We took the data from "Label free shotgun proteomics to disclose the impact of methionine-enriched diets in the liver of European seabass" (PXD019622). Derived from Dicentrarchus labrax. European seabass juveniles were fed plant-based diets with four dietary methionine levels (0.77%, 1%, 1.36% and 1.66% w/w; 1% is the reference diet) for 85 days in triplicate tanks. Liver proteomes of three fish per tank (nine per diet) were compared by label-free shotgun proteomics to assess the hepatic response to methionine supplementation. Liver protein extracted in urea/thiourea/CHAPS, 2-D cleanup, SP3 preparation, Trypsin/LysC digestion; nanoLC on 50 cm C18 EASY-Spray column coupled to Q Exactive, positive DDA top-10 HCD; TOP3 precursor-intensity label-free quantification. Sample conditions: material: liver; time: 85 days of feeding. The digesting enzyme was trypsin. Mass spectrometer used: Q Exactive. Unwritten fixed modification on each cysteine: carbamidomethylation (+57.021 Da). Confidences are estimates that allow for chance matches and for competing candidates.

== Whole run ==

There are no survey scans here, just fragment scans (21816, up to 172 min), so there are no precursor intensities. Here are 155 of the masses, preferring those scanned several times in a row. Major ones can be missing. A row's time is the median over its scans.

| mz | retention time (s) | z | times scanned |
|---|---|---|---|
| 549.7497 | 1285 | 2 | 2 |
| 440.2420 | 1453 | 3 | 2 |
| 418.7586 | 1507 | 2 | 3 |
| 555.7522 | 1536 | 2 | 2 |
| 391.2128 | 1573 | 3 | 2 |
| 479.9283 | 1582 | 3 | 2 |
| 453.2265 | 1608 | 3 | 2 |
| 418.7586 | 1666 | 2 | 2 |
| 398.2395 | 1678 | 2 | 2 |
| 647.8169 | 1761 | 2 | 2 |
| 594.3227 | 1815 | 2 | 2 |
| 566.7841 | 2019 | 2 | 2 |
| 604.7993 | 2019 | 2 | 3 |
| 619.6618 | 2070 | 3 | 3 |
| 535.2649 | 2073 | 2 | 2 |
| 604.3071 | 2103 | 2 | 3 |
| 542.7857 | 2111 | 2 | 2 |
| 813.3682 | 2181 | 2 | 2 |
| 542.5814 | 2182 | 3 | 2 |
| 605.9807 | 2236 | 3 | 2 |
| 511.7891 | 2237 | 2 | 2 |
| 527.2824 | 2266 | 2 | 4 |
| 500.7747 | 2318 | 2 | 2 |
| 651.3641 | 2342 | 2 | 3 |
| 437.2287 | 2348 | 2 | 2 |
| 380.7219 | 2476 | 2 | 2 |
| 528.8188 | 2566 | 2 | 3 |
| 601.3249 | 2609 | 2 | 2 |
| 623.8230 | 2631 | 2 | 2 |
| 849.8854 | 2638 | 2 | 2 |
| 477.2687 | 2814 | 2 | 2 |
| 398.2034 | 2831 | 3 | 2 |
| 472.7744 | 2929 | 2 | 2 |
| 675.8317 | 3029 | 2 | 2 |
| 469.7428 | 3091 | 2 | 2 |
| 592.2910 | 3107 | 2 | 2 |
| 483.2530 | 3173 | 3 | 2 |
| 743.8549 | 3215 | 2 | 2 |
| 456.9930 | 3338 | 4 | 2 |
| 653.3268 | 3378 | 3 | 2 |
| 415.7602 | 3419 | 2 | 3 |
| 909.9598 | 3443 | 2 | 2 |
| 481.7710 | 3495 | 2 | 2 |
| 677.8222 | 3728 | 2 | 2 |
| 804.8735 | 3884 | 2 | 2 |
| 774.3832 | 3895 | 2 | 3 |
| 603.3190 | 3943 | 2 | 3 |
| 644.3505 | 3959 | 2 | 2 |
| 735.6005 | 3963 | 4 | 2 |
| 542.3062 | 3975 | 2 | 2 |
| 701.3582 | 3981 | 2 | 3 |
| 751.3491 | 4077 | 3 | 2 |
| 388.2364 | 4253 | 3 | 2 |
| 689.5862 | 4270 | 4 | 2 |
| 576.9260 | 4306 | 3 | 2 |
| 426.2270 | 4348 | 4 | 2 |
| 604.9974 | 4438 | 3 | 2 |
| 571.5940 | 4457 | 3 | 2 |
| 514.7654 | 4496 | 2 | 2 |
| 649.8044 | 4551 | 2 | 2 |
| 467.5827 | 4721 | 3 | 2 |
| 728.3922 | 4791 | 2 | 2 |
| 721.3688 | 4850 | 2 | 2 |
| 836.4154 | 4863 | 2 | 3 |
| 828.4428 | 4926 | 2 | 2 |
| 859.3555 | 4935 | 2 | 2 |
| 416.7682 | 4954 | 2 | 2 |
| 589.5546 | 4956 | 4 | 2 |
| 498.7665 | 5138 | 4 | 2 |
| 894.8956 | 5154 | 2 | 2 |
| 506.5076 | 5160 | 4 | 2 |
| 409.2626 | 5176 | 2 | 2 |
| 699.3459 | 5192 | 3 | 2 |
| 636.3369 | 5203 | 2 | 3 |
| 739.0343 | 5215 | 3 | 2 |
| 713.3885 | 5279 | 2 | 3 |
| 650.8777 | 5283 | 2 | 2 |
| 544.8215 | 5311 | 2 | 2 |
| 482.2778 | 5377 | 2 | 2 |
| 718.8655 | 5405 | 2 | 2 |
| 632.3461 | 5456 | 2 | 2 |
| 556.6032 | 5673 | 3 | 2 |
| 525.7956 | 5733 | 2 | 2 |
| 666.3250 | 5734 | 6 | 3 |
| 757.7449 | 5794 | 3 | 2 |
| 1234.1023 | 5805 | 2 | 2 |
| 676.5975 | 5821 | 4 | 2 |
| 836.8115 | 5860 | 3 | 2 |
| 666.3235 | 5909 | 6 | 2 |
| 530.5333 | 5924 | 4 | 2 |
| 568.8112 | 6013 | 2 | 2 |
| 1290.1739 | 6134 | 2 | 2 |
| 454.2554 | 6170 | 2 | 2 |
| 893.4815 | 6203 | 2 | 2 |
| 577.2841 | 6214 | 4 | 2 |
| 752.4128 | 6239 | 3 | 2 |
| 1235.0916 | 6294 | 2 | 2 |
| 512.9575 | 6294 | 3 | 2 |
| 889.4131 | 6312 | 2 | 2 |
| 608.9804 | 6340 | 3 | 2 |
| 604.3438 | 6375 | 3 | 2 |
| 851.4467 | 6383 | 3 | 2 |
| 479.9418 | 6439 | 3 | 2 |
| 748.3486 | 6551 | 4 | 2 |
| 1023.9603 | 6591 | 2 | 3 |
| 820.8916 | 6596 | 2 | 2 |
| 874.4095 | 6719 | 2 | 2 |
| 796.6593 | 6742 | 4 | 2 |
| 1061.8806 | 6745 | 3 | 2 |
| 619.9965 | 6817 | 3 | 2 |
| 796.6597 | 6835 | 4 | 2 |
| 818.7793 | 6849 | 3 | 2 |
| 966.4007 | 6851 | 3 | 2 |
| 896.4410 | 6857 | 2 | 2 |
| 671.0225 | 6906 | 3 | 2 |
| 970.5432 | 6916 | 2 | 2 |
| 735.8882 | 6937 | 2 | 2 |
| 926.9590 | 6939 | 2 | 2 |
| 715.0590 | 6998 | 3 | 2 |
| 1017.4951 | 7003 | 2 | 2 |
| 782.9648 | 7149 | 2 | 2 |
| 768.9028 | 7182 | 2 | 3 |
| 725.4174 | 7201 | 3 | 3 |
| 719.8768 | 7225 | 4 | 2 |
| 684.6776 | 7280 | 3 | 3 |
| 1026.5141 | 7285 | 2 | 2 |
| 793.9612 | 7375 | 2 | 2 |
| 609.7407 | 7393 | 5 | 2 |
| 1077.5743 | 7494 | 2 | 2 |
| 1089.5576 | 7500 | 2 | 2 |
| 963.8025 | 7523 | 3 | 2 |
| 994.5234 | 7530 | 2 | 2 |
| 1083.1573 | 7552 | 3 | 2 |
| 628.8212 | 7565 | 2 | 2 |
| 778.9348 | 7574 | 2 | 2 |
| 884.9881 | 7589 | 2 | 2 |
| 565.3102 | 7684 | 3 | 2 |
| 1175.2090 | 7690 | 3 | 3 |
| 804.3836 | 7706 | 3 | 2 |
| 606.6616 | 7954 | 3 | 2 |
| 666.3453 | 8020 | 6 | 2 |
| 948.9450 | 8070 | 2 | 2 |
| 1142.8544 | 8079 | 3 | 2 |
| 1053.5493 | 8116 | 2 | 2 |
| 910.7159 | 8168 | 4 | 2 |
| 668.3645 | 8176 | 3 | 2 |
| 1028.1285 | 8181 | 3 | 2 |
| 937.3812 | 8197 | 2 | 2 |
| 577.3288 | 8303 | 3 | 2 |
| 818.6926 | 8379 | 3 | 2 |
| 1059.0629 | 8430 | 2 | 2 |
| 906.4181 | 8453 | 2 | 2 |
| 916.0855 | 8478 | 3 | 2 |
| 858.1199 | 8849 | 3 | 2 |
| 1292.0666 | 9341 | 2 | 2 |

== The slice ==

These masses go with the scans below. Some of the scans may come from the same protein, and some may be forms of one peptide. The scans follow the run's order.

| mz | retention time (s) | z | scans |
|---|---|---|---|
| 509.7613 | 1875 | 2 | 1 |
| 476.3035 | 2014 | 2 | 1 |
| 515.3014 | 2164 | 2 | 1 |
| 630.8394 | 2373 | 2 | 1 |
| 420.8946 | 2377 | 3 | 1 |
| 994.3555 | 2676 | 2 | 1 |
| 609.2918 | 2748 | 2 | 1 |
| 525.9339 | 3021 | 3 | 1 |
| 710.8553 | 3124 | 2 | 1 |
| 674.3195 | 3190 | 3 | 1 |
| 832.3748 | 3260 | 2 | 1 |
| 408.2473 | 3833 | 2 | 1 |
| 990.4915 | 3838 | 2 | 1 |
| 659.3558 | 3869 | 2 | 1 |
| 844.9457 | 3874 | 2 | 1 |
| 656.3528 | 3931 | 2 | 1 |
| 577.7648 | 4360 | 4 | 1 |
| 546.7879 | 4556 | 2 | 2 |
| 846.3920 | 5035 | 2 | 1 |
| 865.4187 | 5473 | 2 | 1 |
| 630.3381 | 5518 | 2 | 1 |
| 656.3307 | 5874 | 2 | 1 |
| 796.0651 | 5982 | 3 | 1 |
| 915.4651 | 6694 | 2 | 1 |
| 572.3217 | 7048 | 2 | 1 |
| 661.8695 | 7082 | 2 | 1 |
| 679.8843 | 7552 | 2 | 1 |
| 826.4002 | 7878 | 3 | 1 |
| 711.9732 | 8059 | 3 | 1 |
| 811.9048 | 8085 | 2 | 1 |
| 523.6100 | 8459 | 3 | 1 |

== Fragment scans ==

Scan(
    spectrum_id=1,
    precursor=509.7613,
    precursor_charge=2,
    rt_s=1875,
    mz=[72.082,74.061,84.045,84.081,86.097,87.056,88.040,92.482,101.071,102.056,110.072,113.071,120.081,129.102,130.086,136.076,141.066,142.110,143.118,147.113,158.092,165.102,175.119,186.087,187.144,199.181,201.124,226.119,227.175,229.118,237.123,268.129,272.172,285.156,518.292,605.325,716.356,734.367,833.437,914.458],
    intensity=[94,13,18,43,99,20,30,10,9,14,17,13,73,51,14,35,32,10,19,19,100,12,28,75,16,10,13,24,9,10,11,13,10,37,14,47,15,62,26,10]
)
Peptide call: NAVESTLER
Probability: 99%
Peak labels:
* 175.119 = y1
* 518.292 = y4
* 605.325 = y5
* 734.367 = y6
* 833.437 = y7
* 186.087 = b2
* 285.156 = b3
* 716.356 = y6-H2O
* 268.129 = b3-NH3
* 87.056 = a1
* 158.092 = a2
* 201.124 = internal-VE-CO
* 229.118 = internal-VE
* 72.082 = imm(V)
* 74.061 = imm(T)
* 84.045 = imm(E-H2O)
* 86.097 = imm(L/I)
* 102.056 = imm(E)

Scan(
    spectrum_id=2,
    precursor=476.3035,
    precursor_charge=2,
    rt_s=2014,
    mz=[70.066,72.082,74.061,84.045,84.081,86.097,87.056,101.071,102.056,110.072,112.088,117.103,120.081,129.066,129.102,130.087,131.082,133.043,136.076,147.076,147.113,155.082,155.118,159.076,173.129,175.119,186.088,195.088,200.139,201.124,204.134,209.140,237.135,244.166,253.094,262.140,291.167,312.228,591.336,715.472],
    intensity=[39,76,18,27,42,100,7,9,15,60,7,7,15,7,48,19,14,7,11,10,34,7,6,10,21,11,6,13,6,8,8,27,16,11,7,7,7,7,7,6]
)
Peptide call: HVVLVLSGK
Probability: 99%
Peak labels:
* 147.113 = y1
* 204.134 = y2
* 291.167 = y3
* 715.472 = y7
* 237.135 = b2
* 129.102 = y1-H2O
* 130.087 = y1-NH3
* 209.140 = a2
* 173.129 = internal-LS-CO
* 201.124 = internal-LS
* 312.228 = internal-VVL
* 72.082 = imm(V)
* 84.081 = imm(K-NH3)
* 86.097 = imm(L/I)
* 110.072 = imm(H)

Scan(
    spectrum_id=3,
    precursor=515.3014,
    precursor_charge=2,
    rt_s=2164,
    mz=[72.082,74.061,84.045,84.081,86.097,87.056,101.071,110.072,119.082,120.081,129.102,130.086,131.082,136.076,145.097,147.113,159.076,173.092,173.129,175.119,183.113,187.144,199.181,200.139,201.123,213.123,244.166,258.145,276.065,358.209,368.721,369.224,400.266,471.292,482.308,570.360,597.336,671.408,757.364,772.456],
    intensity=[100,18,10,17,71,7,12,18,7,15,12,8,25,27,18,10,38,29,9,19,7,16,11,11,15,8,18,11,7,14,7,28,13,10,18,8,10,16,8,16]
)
Peptide call: SAVTTVINPK
Probability: 99%
Peak labels:
* 147.113 = y1
* 244.166 = y2
* 358.209 = y3
* 471.292 = y4
* 570.360 = y5
* 671.408 = y6
* 772.456 = y7
* 159.076 = b2
* 258.145 = b3
* 129.102 = y1-H2O
* 130.086 = y1-NH3
* 131.082 = a2
* 173.129 = internal-VT-CO
* 183.113 = internal-VT-H2O
* 201.123 = internal-VT
* 72.082 = imm(V)
* 74.061 = imm(T)
* 84.081 = imm(K-NH3)
* 86.097 = imm(L/I)
* 87.056 = imm(N)

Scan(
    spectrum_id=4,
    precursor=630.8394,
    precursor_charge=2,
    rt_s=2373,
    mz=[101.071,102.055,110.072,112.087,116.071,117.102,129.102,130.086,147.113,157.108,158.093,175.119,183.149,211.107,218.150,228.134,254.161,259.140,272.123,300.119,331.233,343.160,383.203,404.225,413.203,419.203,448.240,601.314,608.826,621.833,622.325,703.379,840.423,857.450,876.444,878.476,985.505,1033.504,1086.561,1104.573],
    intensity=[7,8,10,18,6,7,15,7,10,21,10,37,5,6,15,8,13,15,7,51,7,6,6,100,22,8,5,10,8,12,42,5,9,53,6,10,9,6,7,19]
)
Peptide call: RPEFIVDGATR
Probability: 99%
Peak labels:
* 175.119 = y1
* 404.225 = y4
* 878.476 = y8
* 1104.573 = y10
* 254.161 = b2
* 383.203 = b3
* 857.450 = b7
* 985.505 = b9
* 1086.561 = b10
* 157.108 = y1-H2O
* 158.093 = y1-NH3
* 259.140 = y2-NH3
* 840.423 = b7-NH3
* 621.833 = precursor-H2O²⁺
* 622.325 = precursor-NH3²⁺
* 272.123 = internal-VDG
* 343.160 = internal-VDGA
* 102.055 = imm(E)
* 112.087 = imm(R-NH3)

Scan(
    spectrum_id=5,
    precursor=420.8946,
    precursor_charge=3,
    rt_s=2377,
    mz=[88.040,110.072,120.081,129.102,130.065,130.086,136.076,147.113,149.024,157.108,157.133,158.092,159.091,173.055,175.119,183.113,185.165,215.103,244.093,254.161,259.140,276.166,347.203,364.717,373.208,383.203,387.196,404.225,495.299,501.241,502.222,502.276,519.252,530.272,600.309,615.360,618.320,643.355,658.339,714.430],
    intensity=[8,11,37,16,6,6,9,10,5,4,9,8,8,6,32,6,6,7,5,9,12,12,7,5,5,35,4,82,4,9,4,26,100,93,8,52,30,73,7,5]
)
The same neutral mass as scan 4, at another charge and at about the same time. The peaks in common include scan 4's b2, b3, y1 and y4.
Peptide call: RPEFIVDGATR
Probability: 99%
Peak labels:
* 175.119 = y1
* 276.166 = y2
* 347.203 = y3
* 404.225 = y4
* 519.252 = y5
* 618.320 = y6
* 254.161 = b2
* 383.203 = b3
* 530.272 = b4
* 643.355 = b5
* 157.108 = y1-H2O
* 158.092 = y1-NH3
* 259.140 = y2-NH3
* 387.196 = y4-NH3
* 501.241 = y5-H2O
* 502.222 = y5-NH3
* 600.309 = y6-H2O
* 502.276 = a4
* 615.360 = a5
* 173.055 = internal-DG
* 215.103 = internal-VD
* 244.093 = internal-DGA
* 88.040 = imm(D)
* 120.081 = imm(F)

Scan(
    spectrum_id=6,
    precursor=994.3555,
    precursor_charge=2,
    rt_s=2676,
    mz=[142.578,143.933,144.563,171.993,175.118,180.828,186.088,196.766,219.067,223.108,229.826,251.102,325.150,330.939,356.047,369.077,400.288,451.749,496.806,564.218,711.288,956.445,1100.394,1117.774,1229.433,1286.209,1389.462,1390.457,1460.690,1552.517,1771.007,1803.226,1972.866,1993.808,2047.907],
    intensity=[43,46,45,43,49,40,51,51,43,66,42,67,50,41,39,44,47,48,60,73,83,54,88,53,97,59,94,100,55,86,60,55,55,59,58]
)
Peptide call: YSGQYCECDNFNCDR
Probability: 99%
Peak labels:
* 175.118 = y1
* 564.218 = y4
* 711.288 = y5
* 1100.394 = y8
* 1229.433 = y9
* 1389.462 = y10
* 1552.517 = y11
* 251.102 = b2
* 223.108 = a2
* 1390.457 = y10 13C

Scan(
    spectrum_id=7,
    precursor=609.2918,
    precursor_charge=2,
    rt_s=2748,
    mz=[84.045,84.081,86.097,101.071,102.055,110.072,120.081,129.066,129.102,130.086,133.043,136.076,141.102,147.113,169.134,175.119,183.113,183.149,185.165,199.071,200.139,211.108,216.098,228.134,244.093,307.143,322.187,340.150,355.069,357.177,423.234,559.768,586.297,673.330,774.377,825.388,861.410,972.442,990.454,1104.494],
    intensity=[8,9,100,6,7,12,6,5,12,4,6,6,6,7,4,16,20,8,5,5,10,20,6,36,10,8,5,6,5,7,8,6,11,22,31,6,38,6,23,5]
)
Peptide call: LNESTSYTFR
Probability: 99%
Peak labels:
* 175.119 = y1
* 322.187 = y2
* 423.234 = y3
* 586.297 = y4
* 673.330 = y5
* 774.377 = y6
* 861.410 = y7
* 990.454 = y8
* 1104.494 = y9
* 228.134 = b2
* 357.177 = b3
* 972.442 = y8-H2O
* 211.108 = b2-NH3
* 340.150 = b3-NH3
* 200.139 = a2
* 216.098 = internal-NE-CO
* 244.093 = internal-NE
* 84.045 = imm(E-H2O)
* 86.097 = imm(L/I)
* 102.055 = imm(E)
* 120.081 = imm(F)
* 136.076 = imm(Y)

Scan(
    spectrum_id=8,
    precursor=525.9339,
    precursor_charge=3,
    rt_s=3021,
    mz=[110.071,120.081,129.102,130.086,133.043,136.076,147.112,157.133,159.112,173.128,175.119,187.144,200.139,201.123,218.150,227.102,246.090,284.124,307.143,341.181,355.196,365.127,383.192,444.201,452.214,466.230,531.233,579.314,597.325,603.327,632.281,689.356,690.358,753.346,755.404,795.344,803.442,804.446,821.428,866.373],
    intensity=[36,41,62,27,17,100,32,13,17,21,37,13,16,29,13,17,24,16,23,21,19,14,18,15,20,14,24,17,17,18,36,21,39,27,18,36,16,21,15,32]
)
Peptide call: LPEGVTIAYTSHCK
Probability: 99%
Peak labels:
* 147.112 = y1
* 307.143 = y2
* 444.201 = y3
* 531.233 = y4
* 632.281 = y5
* 795.344 = y6
* 866.373 = y7
* 597.325 = b6
* 129.102 = y1-H2O
* 130.086 = y1-NH3
* 579.314 = b6-H2O
* 284.124 = internal-PEG
* 383.192 = internal-PEGV
* 110.071 = imm(H)
* 133.043 = imm(C(cam))
* 136.076 = imm(Y)

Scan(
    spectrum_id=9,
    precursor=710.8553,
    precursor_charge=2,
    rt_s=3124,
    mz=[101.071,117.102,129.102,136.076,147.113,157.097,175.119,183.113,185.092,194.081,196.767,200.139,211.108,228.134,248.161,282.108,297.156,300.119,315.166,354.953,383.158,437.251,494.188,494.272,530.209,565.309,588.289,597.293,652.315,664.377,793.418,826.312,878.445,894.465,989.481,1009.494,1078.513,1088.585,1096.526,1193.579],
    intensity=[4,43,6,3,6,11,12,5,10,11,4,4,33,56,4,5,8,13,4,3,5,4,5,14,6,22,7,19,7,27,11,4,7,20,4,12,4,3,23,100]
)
Peptide call: VQPSDTEVAGYVR
Probability: 99%
Peak labels:
* 175.119 = y1
* 437.251 = y3
* 494.272 = y4
* 565.309 = y5
* 664.377 = y6
* 793.418 = y7
* 894.465 = y8
* 1009.494 = y9
* 1096.526 = y10
* 1193.579 = y11
* 597.293 = y11²⁺
* 228.134 = b2
* 1078.513 = y10-H2O
* 588.289 = y11-H2O²⁺
* 652.315 = y12-H2O²⁺
* 211.108 = b2-NH3
* 200.139 = a2
* 157.097 = internal-PS-CO
* 185.092 = internal-PS
* 282.108 = internal-PSD-H2O
* 300.119 = internal-PSD
* 530.209 = internal-PSDTE
* 101.071 = imm(Q)
* 136.076 = imm(Y)

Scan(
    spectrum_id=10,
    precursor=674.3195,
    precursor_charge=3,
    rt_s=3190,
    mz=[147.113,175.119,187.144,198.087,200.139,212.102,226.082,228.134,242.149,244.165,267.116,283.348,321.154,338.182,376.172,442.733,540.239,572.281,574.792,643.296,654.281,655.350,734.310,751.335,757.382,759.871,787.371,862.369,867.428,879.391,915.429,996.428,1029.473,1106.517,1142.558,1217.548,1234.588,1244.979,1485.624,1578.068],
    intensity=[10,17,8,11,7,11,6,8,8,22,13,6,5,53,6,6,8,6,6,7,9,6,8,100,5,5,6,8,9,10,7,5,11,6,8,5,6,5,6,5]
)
Peptide call: GSATSFHVQNLQPNSDYR
Probability: 99%
Peak labels:
* 175.119 = y1
* 338.182 = y2
* 540.239 = y4
* 654.281 = y5
* 751.335 = y6
* 376.172 = y6²⁺
* 879.391 = y7
* 1106.517 = y9
* 1234.588 = y10
* 787.371 = b8
* 915.429 = b9
* 1029.473 = b10
* 1142.558 = b11
* 321.154 = y2-NH3
* 734.310 = y6-NH3
* 862.369 = y7-NH3
* 1217.548 = y10-NH3
* 198.087 = b3-H2O
* 200.139 = internal-VQ-CO
* 212.102 = internal-PN
* 228.134 = internal-VQ
* 242.149 = internal-LQ

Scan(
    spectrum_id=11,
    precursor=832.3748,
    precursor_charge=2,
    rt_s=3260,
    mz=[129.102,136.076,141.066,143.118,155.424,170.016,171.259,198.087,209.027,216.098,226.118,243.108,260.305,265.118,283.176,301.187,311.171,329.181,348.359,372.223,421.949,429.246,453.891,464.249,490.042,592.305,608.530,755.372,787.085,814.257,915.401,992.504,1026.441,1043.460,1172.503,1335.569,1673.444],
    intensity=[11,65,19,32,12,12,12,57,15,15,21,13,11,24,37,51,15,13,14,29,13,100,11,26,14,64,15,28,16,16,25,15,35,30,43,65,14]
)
Peptide call: GTGIYEQCYYGPQK
Probability: 99%
Peak labels:
* 372.223 = y3
* 429.246 = y4
* 592.305 = y5
* 755.372 = y6
* 915.401 = y7
* 1043.460 = y8
* 1172.503 = y9
* 1335.569 = y10
* 216.098 = b3
* 329.181 = b4
* 129.102 = y1-H2O
* 1026.441 = y8-NH3
* 141.066 = b2-H2O
* 198.087 = b3-H2O
* 311.171 = b4-H2O
* 301.187 = a4
* 226.118 = internal-PQ
* 136.076 = imm(Y)

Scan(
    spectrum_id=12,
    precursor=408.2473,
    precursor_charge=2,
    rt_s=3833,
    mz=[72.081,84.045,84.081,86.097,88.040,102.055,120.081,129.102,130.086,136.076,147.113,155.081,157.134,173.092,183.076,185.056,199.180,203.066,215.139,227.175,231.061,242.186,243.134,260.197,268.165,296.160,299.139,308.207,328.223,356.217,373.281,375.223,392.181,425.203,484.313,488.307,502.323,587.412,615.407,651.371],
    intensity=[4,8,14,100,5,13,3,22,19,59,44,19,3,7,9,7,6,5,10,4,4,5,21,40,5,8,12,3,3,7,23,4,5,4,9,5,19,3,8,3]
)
Peptide call: EALELIK
Probability: 50%
Alternatives: EALELLK (50%)
Mass alone cannot separate the I and L versions.
Peak labels for the first candidate:
* 147.113 = y1
* 260.197 = y2
* 373.281 = y3
* 502.323 = y4
* 615.407 = y5
* 308.207 = y5²⁺
* 129.102 = y1-H2O
* 130.086 = y1-NH3
* 242.186 = y2-H2O
* 484.313 = y4-H2O
* 183.076 = b2-H2O
* 296.160 = b3-H2O
* 425.203 = b4-H2O
* 651.371 = b6-H2O
* 102.055 = a1
* 173.092 = a2
* 199.180 = internal-LI-CO
* 215.139 = internal-LE-CO
* 227.175 = internal-LI
* 243.134 = internal-LE
* 356.217 = internal-LEL
* 84.045 = imm(E-H2O)
* 84.081 = imm(K-NH3)
* 86.097 = imm(L/I)

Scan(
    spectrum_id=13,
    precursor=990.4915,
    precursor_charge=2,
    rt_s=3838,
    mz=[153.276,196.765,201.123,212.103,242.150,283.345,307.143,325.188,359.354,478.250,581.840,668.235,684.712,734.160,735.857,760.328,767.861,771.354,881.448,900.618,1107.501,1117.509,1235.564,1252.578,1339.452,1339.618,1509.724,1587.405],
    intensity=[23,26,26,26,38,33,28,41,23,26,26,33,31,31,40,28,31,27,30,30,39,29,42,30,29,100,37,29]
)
Peptide call: AASLQGLSQQDTTTASLCK
Probability: 90%
Peak labels:
* 307.143 = y2
* 881.448 = y8
* 1252.578 = y11
* 1339.618 = y12
* 1509.724 = y14
* 1107.501 = y10-NH3
* 1235.564 = y11-NH3
* 212.103 = b3-H2O
* 325.188 = b4-H2O

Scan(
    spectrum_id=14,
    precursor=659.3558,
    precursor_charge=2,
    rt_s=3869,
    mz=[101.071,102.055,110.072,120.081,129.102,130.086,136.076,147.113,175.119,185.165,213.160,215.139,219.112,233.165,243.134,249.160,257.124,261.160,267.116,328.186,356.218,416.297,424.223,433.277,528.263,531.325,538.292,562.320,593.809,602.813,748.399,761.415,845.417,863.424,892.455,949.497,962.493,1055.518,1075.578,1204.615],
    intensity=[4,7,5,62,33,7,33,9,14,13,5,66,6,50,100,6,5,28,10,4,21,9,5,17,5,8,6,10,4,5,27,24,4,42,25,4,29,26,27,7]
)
Peptide call: IELVDWEGTKK
Probability: 99%
Peak labels:
* 147.113 = y1
* 433.277 = y4
* 562.320 = y5
* 748.399 = y6
* 863.424 = y7
* 962.493 = y8
* 1075.578 = y9
* 538.292 = y9²⁺
* 1204.615 = y10
* 602.813 = y10²⁺
* 243.134 = b2
* 356.218 = b3
* 129.102 = y1-H2O
* 130.086 = y1-NH3
* 845.417 = y7-H2O
* 593.809 = y10-H2O²⁺
* 215.139 = a2
* 185.165 = internal-LV-CO
* 213.160 = internal-LV
* 328.186 = internal-LVD
* 102.055 = imm(E)

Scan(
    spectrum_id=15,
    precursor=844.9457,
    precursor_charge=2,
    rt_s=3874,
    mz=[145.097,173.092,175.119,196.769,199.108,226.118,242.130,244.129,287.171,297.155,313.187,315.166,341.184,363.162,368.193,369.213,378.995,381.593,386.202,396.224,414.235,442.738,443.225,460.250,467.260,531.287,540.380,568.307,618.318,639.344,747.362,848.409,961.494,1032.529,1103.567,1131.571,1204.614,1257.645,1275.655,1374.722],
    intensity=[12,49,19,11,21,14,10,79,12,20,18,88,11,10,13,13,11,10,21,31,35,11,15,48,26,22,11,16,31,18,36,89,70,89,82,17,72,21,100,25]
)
Peptide call: TAAAVATAAITESAPTSR
Probability: 99%
Peak labels:
* 175.119 = y1
* 460.250 = y4
* 531.287 = y5
* 618.318 = y6
* 747.362 = y7
* 848.409 = y8
* 961.494 = y9
* 1032.529 = y10
* 1103.567 = y11
* 1204.614 = y12
* 1275.655 = y13
* 1374.722 = y14
* 173.092 = b2
* 244.129 = b3
* 315.166 = b4
* 414.235 = b5
* 443.225 = y4-NH3
* 1257.645 = y13-H2O
* 226.118 = b3-H2O
* 297.155 = b4-H2O
* 396.224 = b5-H2O
* 467.260 = b6-H2O
* 568.307 = b7-H2O
* 639.344 = b8-H2O
* 145.097 = a2
* 287.171 = a4
* 199.108 = internal-PT
* 313.187 = internal-AAAV

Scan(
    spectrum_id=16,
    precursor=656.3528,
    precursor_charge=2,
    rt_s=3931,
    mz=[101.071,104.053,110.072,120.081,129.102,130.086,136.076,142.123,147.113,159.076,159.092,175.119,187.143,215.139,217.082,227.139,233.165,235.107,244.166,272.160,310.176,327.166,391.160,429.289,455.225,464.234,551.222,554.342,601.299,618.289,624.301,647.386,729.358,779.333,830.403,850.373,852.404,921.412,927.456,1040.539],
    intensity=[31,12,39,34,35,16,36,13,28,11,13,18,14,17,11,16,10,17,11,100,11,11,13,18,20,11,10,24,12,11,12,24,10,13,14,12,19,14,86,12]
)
Peptide call: TGILPTQQYYK
Probability: 99%
Peak labels:
* 147.113 = y1
* 310.176 = y2
* 601.299 = y4
* 729.358 = y5
* 830.403 = y6
* 927.456 = y7
* 464.234 = y7²⁺
* 1040.539 = y8
* 159.076 = b2
* 272.160 = b3
* 129.102 = y1-H2O
* 130.086 = y1-NH3
* 455.225 = y7-H2O²⁺
* 244.166 = a3
* 327.166 = internal-PTQ
* 618.289 = internal-PTQQY
* 101.071 = imm(Q)
* 136.076 = imm(Y)

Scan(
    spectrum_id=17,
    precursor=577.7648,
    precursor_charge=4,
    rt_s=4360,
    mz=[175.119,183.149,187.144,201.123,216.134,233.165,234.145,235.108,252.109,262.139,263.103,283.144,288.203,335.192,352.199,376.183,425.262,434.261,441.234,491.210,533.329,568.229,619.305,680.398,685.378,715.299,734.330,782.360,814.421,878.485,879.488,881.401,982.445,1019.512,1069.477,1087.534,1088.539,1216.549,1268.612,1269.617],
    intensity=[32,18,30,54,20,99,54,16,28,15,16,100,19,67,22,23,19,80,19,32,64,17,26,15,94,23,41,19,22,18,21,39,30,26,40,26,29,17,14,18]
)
Peptide call: FYTLHNGMQFSTFDKDNDK
Probability: 99%
Peak labels:
* 262.139 = y2
* 376.183 = y3
* 491.210 = y4
* 619.305 = y5
* 734.330 = y6
* 881.401 = y7
* 982.445 = y8
* 1069.477 = y9
* 1216.549 = y10
* 283.144 = a2
* 352.199 = internal-TLH

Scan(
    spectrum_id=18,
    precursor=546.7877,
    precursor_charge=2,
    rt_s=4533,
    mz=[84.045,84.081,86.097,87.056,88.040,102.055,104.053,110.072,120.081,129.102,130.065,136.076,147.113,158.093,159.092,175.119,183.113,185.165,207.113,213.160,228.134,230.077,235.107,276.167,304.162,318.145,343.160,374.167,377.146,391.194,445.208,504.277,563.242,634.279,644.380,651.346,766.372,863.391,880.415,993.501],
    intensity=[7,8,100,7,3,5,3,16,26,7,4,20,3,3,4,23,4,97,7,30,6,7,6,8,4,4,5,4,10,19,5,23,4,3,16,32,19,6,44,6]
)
Peptide call: VLNDFLSER
Probability: 99%
Peak labels:
* 175.119 = y1
* 304.162 = y2
* 391.194 = y3
* 504.277 = y4
* 651.346 = y5
* 766.372 = y6
* 880.415 = y7
* 993.501 = y8
* 213.160 = b2
* 158.093 = y1-NH3
* 374.167 = y3-NH3
* 863.391 = y7-NH3
* 185.165 = a2
* 228.134 = internal-LN
* 230.077 = internal-ND
* 343.160 = internal-LND
* 377.146 = internal-NDF
* 84.045 = imm(E-H2O)
* 86.097 = imm(L/I)
* 87.056 = imm(N)
* 88.040 = imm(D)
* 102.055 = imm(E)
* 120.081 = imm(F)

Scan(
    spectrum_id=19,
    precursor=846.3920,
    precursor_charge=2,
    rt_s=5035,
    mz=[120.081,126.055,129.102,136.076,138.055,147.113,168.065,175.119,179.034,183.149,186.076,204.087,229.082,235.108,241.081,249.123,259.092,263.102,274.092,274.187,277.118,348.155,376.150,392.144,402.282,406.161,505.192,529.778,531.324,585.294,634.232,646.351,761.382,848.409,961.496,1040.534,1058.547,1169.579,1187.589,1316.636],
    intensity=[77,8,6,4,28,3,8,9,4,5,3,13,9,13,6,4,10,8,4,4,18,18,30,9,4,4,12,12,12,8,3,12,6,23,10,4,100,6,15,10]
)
Peptide call: (+42.01)-ADFEEPLSDDEKVR
Probability: 99%
Peak labels:
* 175.119 = y1
* 274.187 = y2
* 402.282 = y3
* 531.324 = y4
* 646.351 = y5
* 761.382 = y6
* 848.409 = y7
* 961.496 = y8
* 1058.547 = y9
* 529.778 = y9²⁺
* 1187.589 = y10
* 1316.636 = y11
* 229.082 = b2
* 376.150 = b3
* 505.192 = b4
* 634.232 = b5
* 1040.534 = y9-H2O
* 1169.579 = y10-H2O
* 585.294 = y10-H2O²⁺
* 348.155 = a3
* 235.108 = internal-DF-CO
* 241.081 = internal-EE-H2O
* 249.123 = internal-FE-CO
* 259.092 = internal-EE
* 263.102 = internal-DF
* 277.118 = internal-FE
* 392.144 = internal-DFE
* 406.161 = internal-FEE
* 120.081 = imm(F)

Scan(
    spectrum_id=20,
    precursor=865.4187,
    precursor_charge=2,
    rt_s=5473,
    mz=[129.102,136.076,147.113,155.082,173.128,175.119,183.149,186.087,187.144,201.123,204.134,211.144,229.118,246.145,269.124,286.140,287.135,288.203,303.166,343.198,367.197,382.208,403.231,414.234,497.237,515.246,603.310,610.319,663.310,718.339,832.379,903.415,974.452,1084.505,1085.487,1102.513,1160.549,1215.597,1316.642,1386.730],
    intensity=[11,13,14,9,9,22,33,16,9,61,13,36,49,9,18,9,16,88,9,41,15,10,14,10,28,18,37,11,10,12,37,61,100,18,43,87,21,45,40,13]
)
Peptide call: DLGQTIQAANDAEDLR
Probability: 99%
Peak labels:
* 175.119 = y1
* 288.203 = y2
* 403.231 = y3
* 603.310 = y5
* 718.339 = y6
* 832.379 = y7
* 903.415 = y8
* 974.452 = y9
* 1102.513 = y10
* 1215.597 = y11
* 1316.642 = y12
* 229.118 = b2
* 286.140 = b3
* 515.246 = b5
* 1084.505 = y10-H2O
* 1085.487 = y10-NH3
* 497.237 = b5-H2O
* 610.319 = b6-H2O
* 201.123 = a2
* 186.087 = internal-GQ
* 269.124 = internal-GQT-H2O
* 287.135 = internal-GQT
* 343.198 = internal-QTI
* 414.234 = internal-TIQA

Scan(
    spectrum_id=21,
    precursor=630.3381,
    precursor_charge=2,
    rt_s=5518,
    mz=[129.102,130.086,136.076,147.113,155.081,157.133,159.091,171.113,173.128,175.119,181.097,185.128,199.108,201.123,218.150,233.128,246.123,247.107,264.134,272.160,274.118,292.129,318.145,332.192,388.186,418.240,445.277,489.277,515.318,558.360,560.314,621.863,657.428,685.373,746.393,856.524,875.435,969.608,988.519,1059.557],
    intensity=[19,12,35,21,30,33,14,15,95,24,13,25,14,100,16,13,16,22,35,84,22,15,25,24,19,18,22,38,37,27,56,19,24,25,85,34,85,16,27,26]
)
Peptide call: SLAIEWAASGVR
Probability: 99%
Peak labels:
* 175.119 = y1
* 418.240 = y4
* 489.277 = y5
* 560.314 = y6
* 746.393 = y7
* 875.435 = y8
* 988.519 = y9
* 1059.557 = y10
* 201.123 = b2
* 272.160 = b3
* 173.128 = a2
* 157.133 = internal-LA-CO
* 185.128 = internal-LA
* 159.091 = imm(W)
Likely co-fragmented peptide: QYIAQVLLNAK (2+), giving y1 147.113, y2 218.150, b2 292.129, y3 332.192, y4 445.277, y5 558.360, y6 657.428, y8 856.524, y9 969.608

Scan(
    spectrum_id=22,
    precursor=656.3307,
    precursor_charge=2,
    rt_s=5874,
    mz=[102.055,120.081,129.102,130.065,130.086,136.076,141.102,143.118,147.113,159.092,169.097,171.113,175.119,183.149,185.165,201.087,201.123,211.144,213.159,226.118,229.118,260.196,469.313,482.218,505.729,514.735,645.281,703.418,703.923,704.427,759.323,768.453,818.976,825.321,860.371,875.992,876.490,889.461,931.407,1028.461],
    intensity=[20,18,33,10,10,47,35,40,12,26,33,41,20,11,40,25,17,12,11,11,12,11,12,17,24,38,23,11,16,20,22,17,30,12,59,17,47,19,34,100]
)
Peptide call: GLLPATNYFCR
Probability: 99%
Peak labels:
* 175.119 = y1
* 482.218 = y3
* 645.281 = y4
* 759.323 = y5
* 860.371 = y6
* 931.407 = y7
* 1028.461 = y8
* 514.735 = y8²⁺
* 171.113 = b2
* 505.729 = y8-H2O²⁺
* 143.118 = a2
* 141.102 = internal-PA-CO
* 169.097 = internal-PA
* 183.149 = internal-LP-CO
* 211.144 = internal-LP
* 120.081 = imm(F)
* 136.076 = imm(Y)

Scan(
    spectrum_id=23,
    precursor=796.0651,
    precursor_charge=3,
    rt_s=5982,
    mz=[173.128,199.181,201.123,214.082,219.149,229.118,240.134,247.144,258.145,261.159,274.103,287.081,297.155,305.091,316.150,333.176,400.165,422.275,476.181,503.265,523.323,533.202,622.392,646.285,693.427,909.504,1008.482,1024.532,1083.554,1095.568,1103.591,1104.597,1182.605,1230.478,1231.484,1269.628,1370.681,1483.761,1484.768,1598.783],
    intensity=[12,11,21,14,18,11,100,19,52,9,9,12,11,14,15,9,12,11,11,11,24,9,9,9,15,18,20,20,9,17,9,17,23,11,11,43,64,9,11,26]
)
Peptide call: GSLLGCSIDITSSADSEAVTFKK
Probability: 99%
Peak labels:
* 422.275 = y3
* 523.323 = y4
* 622.392 = y5
* 693.427 = y6
* 909.504 = y8
* 1024.532 = y9
* 1095.568 = y10
* 1182.605 = y11
* 1269.628 = y12
* 1370.681 = y13
* 1483.761 = y14
* 1598.783 = y15
* 1008.482 = y19²⁺
* 258.145 = b3
* 240.134 = b3-H2O
* 173.128 = internal-SL-CO
* 201.123 = internal-SL
* 229.118 = internal-ID
* 274.103 = internal-SAD
* 287.081 = internal-GCS-H2O
* 305.091 = internal-GCS
* 316.150 = internal-SID
* 476.181 = internal-CSID
* 1484.768 = y14 13C

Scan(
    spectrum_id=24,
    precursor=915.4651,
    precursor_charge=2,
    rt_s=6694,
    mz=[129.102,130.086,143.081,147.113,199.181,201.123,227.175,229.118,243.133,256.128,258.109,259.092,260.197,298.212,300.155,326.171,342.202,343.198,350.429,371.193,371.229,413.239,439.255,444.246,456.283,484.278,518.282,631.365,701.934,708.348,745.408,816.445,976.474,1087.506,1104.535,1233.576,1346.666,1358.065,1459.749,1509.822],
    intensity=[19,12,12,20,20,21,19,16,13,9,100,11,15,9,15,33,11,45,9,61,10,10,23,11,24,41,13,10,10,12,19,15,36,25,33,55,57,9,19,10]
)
Peptide call: AADLLLEQCANLEELK
Probability: 99%
Peak labels:
* 147.113 = y1
* 260.197 = y2
* 518.282 = y4
* 631.365 = y5
* 745.408 = y6
* 816.445 = y7
* 976.474 = y8
* 1104.535 = y9
* 1233.576 = y10
* 1346.666 = y11
* 1459.749 = y12
* 143.081 = b2
* 258.109 = b3
* 371.193 = b4
* 484.278 = b5
* 129.102 = y1-H2O
* 130.086 = y1-NH3
* 371.229 = y3-H2O
* 1087.506 = y9-NH3
* 343.198 = a4
* 456.283 = a5
* 199.181 = internal-LL-CO
* 201.123 = internal-DL-CO
* 227.175 = internal-LL
* 229.118 = internal-DL
* 243.133 = internal-LE
* 259.092 = internal-EE
* 300.155 = internal-ADL
* 342.202 = internal-DLL
* 413.239 = internal-ADLL

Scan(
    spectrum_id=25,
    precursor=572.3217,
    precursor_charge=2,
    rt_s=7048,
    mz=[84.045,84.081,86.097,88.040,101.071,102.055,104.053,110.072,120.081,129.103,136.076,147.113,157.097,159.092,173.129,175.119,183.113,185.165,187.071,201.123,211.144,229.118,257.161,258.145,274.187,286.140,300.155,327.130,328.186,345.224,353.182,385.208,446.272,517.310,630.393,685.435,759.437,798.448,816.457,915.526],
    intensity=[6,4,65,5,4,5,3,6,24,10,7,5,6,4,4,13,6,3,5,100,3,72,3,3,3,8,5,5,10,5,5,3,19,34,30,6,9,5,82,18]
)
Peptide call: DLVGELATAVR
Probability: 99%
Peak labels:
* 175.119 = y1
* 274.187 = y2
* 345.224 = y3
* 446.272 = y4
* 517.310 = y5
* 630.393 = y6
* 759.437 = y7
* 816.457 = y8
* 915.526 = y9
* 229.118 = b2
* 328.186 = b3
* 385.208 = b4
* 257.161 = y2-NH3
* 798.448 = y8-H2O
* 88.040 = a1
* 201.123 = a2
* 129.103 = internal-VG-CO
* 157.097 = internal-VG
* 187.071 = internal-GE
* 286.140 = internal-VGE
* 300.155 = internal-GEL
* 84.045 = imm(E-H2O)
* 86.097 = imm(L/I)
* 102.055 = imm(E)

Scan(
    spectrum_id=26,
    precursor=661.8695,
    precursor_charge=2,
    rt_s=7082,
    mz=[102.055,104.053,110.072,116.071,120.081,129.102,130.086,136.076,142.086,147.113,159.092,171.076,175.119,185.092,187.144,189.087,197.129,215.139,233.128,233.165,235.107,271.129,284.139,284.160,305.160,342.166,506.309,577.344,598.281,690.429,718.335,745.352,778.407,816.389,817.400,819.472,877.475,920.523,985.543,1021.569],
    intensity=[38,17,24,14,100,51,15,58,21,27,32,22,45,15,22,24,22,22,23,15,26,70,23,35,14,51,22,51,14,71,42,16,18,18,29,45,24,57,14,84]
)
Peptide call: STITTELALAFR
Probability: 99%
Peak labels:
* 175.119 = y1
* 506.309 = y4
* 577.344 = y5
* 690.429 = y6
* 819.472 = y7
* 920.523 = y8
* 1021.569 = y9
* 189.087 = b2
* 305.160 = y2-NH3
* 171.076 = b2-H2O
* 284.160 = b3-H2O
* 187.144 = internal-TI-CO
* 197.129 = internal-TI-H2O
* 215.139 = internal-TI
* 102.055 = imm(E)
* 120.081 = imm(F)

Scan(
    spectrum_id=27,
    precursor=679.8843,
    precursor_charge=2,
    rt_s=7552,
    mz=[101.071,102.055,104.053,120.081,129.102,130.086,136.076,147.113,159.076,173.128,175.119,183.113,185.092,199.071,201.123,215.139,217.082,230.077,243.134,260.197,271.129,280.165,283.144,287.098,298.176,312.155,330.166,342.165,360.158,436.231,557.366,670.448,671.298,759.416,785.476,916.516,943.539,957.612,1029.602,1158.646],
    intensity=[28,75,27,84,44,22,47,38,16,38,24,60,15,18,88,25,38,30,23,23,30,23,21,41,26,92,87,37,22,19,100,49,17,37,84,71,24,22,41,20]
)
Peptide call: LSELMDLPSIIK
Probability: 99%
Peak labels:
* 147.113 = y1
* 260.197 = y2
* 557.366 = y5
* 670.448 = y6
* 785.476 = y7
* 916.516 = y8
* 1029.602 = y9
* 1158.646 = y10
* 201.123 = b2
* 330.166 = b3
* 129.102 = y1-H2O
* 130.086 = y1-NH3
* 183.113 = b2-H2O
* 312.155 = b3-H2O
* 173.128 = a2
* 185.092 = internal-PS
* 199.071 = internal-SE-H2O
* 215.139 = internal-EL-CO
* 217.082 = internal-SE
* 243.134 = internal-EL
* 280.165 = internal-LPS-H2O
* 298.176 = internal-LPS
* 360.158 = internal-LMD
* 102.055 = imm(E)
* 104.053 = imm(M)

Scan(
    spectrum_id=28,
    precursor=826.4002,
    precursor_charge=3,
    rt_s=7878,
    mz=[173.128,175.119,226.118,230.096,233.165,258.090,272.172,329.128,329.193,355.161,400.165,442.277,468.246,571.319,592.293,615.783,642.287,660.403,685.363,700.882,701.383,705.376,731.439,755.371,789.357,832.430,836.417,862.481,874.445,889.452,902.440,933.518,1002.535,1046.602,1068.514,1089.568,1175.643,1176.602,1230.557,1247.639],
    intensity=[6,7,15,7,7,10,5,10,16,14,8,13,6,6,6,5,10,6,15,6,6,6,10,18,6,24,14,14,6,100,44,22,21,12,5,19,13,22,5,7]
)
Peptide call: LFEDHLFPCAASSLGFNELGPR
Probability: 99%
Peak labels:
* 175.119 = y1
* 272.172 = y2
* 329.193 = y3
* 442.277 = y4
* 571.319 = y5
* 685.363 = y6
* 832.430 = y7
* 889.452 = y8
* 1002.535 = y9
* 1089.568 = y10
* 1176.602 = y11
* 1247.639 = y12
* 642.287 = b5
* 755.371 = b6
* 902.440 = b7
* 1230.557 = b10
* 615.783 = b10²⁺
* 233.165 = a2
* 874.445 = a7
* 230.096 = internal-PC-CO
* 258.090 = internal-PC
* 329.128 = internal-PCA
* 400.165 = internal-PCAA
Likely co-fragmented peptide: YSPQEIAMATVTALR (2+), giving y6 660.403, y7 731.439, y8 862.481, y9 933.518, y10 1046.602, y11 1175.643

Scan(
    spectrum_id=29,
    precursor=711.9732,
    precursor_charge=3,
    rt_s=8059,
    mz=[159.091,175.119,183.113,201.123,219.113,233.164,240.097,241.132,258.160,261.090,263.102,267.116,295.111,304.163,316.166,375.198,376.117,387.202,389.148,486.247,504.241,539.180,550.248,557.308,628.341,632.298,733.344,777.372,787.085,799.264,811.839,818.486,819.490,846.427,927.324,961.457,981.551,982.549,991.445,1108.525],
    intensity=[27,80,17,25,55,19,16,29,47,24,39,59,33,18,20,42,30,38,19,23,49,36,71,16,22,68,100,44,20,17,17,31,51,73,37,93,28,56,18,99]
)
Peptide call: YMEDMEQVFDLTQEAER
Probability: 99%
Peak labels:
* 175.119 = y1
* 304.163 = y2
* 375.198 = y3
* 504.241 = y4
* 632.298 = y5
* 733.344 = y6
* 846.427 = y7
* 961.457 = y8
* 1108.525 = y9
* 295.111 = b2
* 539.180 = b4
* 799.264 = b6
* 927.324 = b7
* 267.116 = a2
* 261.090 = internal-ME
* 263.102 = internal-FD
* 376.117 = internal-MED
* 389.148 = internal-MEQ

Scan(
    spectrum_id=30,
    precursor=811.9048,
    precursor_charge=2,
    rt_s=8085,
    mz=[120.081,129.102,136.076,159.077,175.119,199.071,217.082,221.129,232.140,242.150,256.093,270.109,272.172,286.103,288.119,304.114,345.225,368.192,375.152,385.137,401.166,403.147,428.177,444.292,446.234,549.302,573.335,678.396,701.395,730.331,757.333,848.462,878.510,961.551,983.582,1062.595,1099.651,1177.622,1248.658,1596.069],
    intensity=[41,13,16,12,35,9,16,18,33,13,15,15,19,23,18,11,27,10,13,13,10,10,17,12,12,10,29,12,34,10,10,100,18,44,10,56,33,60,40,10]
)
Peptide call: ASDTADTLFQEVLGR
Probability: 99%
Peak labels:
* 175.119 = y1
* 232.140 = y2
* 345.225 = y3
* 444.292 = y4
* 573.335 = y5
* 701.395 = y6
* 848.462 = y7
* 961.551 = y8
* 1062.595 = y9
* 1177.622 = y10
* 1248.658 = y11
* 159.077 = b2
* 375.152 = b4
* 256.093 = b3-H2O
* 428.177 = b5-H2O
* 757.333 = b8-H2O
* 199.071 = internal-DT-H2O
* 217.082 = internal-DT
* 270.109 = internal-DTA-H2O
* 286.103 = internal-SDT-H2O
* 288.119 = internal-DTA
* 304.114 = internal-SDT
* 403.147 = internal-DTAD
* 120.081 = imm(F)

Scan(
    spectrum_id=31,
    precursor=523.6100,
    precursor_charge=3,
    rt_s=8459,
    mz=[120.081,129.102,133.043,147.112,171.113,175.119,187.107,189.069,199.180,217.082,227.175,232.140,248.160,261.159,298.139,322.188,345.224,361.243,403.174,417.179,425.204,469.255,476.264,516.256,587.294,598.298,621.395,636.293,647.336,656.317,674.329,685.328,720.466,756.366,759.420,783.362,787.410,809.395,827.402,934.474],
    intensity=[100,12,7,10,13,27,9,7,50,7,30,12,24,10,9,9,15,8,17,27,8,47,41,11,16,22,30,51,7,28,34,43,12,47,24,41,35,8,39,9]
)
Peptide call: IIIGMDVAASEFFR
Probability: 99%
Peak labels:
* 175.119 = y1
* 322.188 = y2
* 469.255 = y3
* 598.298 = y4
* 685.328 = y5
* 756.366 = y6
* 827.402 = y7
* 227.175 = b2
* 809.395 = y7-H2O
* 199.180 = a2
* 171.113 = internal-IG
* 189.069 = internal-GM
* 217.082 = internal-SE
* 417.179 = internal-IGMD
* 120.081 = imm(F)

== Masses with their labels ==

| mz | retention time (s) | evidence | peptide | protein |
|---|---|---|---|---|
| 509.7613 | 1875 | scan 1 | NAVESTLER | Eukaryotic translation initiation factor 4 gamma, 1a (A0A8P4KB37) |
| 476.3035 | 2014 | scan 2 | HVVLVLSGK | NUBP2 |
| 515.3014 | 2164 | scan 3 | SAVTTVINPK | Integrin beta (A0A8P4KBS2) |
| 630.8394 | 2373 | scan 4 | RPEFIVDGATR | capn1 |
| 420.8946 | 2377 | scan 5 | RPEFIVDGATR | capn1 |
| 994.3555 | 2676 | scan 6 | YSGQYCECDNFNCDR | a variant or close relative of Integrin beta (A0A8P4KBS2) |
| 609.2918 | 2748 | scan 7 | LNESTSYTFR | Fibronectin type-III domain-containing protein 3A (A0A8C4INW9) |
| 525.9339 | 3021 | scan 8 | LPEGVTIAYTSHCK | a variant or close relative of Integrin beta (A0A8P4KBS2) |
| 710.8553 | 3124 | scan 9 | VQPSDTEVAGYVR | cpvl |
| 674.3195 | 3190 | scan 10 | GSATSFHVQNLQPNSDYR | Fibronectin type-III domain-containing protein 3A (A0A8C4INW9) |
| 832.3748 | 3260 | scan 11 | GTGIYEQCYYGPQK | Fibronectin type-III domain-containing protein 3A (A0A8C4INW9) |
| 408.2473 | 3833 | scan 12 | EALELIK (I or L uncertain) | Beta-enolase (A0A8C4E093) |
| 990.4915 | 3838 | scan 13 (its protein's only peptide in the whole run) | AASLQGLSQQDTTTASLCK | cunh17orf75 (rests on one peptide) |
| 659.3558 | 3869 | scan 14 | IELVDWEGTKK | Fibrinogen gamma chain (A0A8C4IIX8) |
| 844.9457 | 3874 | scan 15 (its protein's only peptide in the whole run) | TAAAVATAAITESAPTSR | lbr (rests on one peptide) |
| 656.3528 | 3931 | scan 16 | TGILPTQQYYK | a variant or close relative of Eukaryotic translation initiation factor 4 gamma, 1a (A0A8P4KB37) |
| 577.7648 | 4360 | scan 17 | FYTLHNGMQFSTFDKDNDK | Fibrinogen gamma chain (A0A8C4IIX8) |
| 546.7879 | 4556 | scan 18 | VLNDFLSER | Elongation factor 1-beta (A0A8P4K9Q3) |
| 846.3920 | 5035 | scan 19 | (+42.01)-ADFEEPLSDDEKVR | capza1b |
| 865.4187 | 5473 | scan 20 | DLGQTIQAANDAEDLR | pacsin3 |
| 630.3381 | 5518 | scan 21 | SLAIEWAASGVR | Peroxisomal trans-2-enoyl-CoA reductase (A0A8C4II00) |
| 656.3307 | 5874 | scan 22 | GLLPATNYFCR | Fibronectin type-III domain-containing protein 3A (A0A8C4INW9) |
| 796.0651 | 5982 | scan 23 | GSLLGCSIDITSSADSEAVTFKK | capn1 |
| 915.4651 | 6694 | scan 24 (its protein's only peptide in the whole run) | AADLLLEQCANLEELK | Selenoprotein O (A0A8P4K7V2) (rests on one peptide) |
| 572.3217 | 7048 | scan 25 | DLVGELATAVR | Alpha-L-fucosidase (A0A8P4KK27) |
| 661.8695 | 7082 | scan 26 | STITTELALAFR | NUBP2 |
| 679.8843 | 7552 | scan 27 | LSELMDLPSIIK | Alpha-L-fucosidase (A0A8P4KK27) |
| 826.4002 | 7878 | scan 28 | LFEDHLFPCAASSLGFNELGPR | capn1 |
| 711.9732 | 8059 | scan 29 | YMEDMEQVFDLTQEAER | pacsin3 |
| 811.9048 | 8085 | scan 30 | ASDTADTLFQEVLGR | exoc2 |
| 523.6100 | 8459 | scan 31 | IIIGMDVAASEFFR | Beta-enolase (A0A8C4E093) |

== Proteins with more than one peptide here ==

- Scans 1 and 16: 2 peptides of Eukaryotic translation initiation factor 4 gamma, 1a (A0A8P4KB37) or of its close relatives.
- Scans 2 and 26: 2 peptides of Cytosolic Fe-S cluster assembly factor nubp2 (NUBP2, E6ZGY1). These scans cover residues 60-68 and 74-85 of its 314 residues.
- Scans 3, 6 and 8: 3 peptides of Integrin beta (LOC127368572, A0A8P4KBS2) or of its close relatives.
- Scans 4, 5, 23 and 28: 3 peptides of Calpain-1 catalytic subunit (capn1, A0A8C4HFM4). These scans cover residues 51-72, 90-100 and 241-263 of its 748 residues.
- Scans 7, 10, 11 and 22: 4 peptides of Fibronectin type-III domain-containing protein 3A (A0A8C4INW9). These scans cover residues 408-421, 805-815, 1021-1030 and 1105-1122 of its 1208 residues.
- Scans 12 and 31: 2 peptides of Beta-enolase (A0A8C4E093). These scans cover residues 249-255 and 267-280 of its 478 residues.
- Scans 14 and 17: 2 peptides of Fibrinogen gamma chain (A0A8C4IIX8). These scans cover residues 268-278 and 323-341 of its 431 residues.
- Scans 20 and 29: 2 peptides of Protein kinase C and casein kinase substrate in neurons 3 (pacsin3, A0A8C4HFU8). These scans cover residues 221-237 and 268-283 of its 443 residues.
- Scans 25 and 27: 2 peptides of Alpha-L-fucosidase (LOC127357701, A0A8P4KK27). These scans cover residues 158-168 and 307-318 of its 460 residues.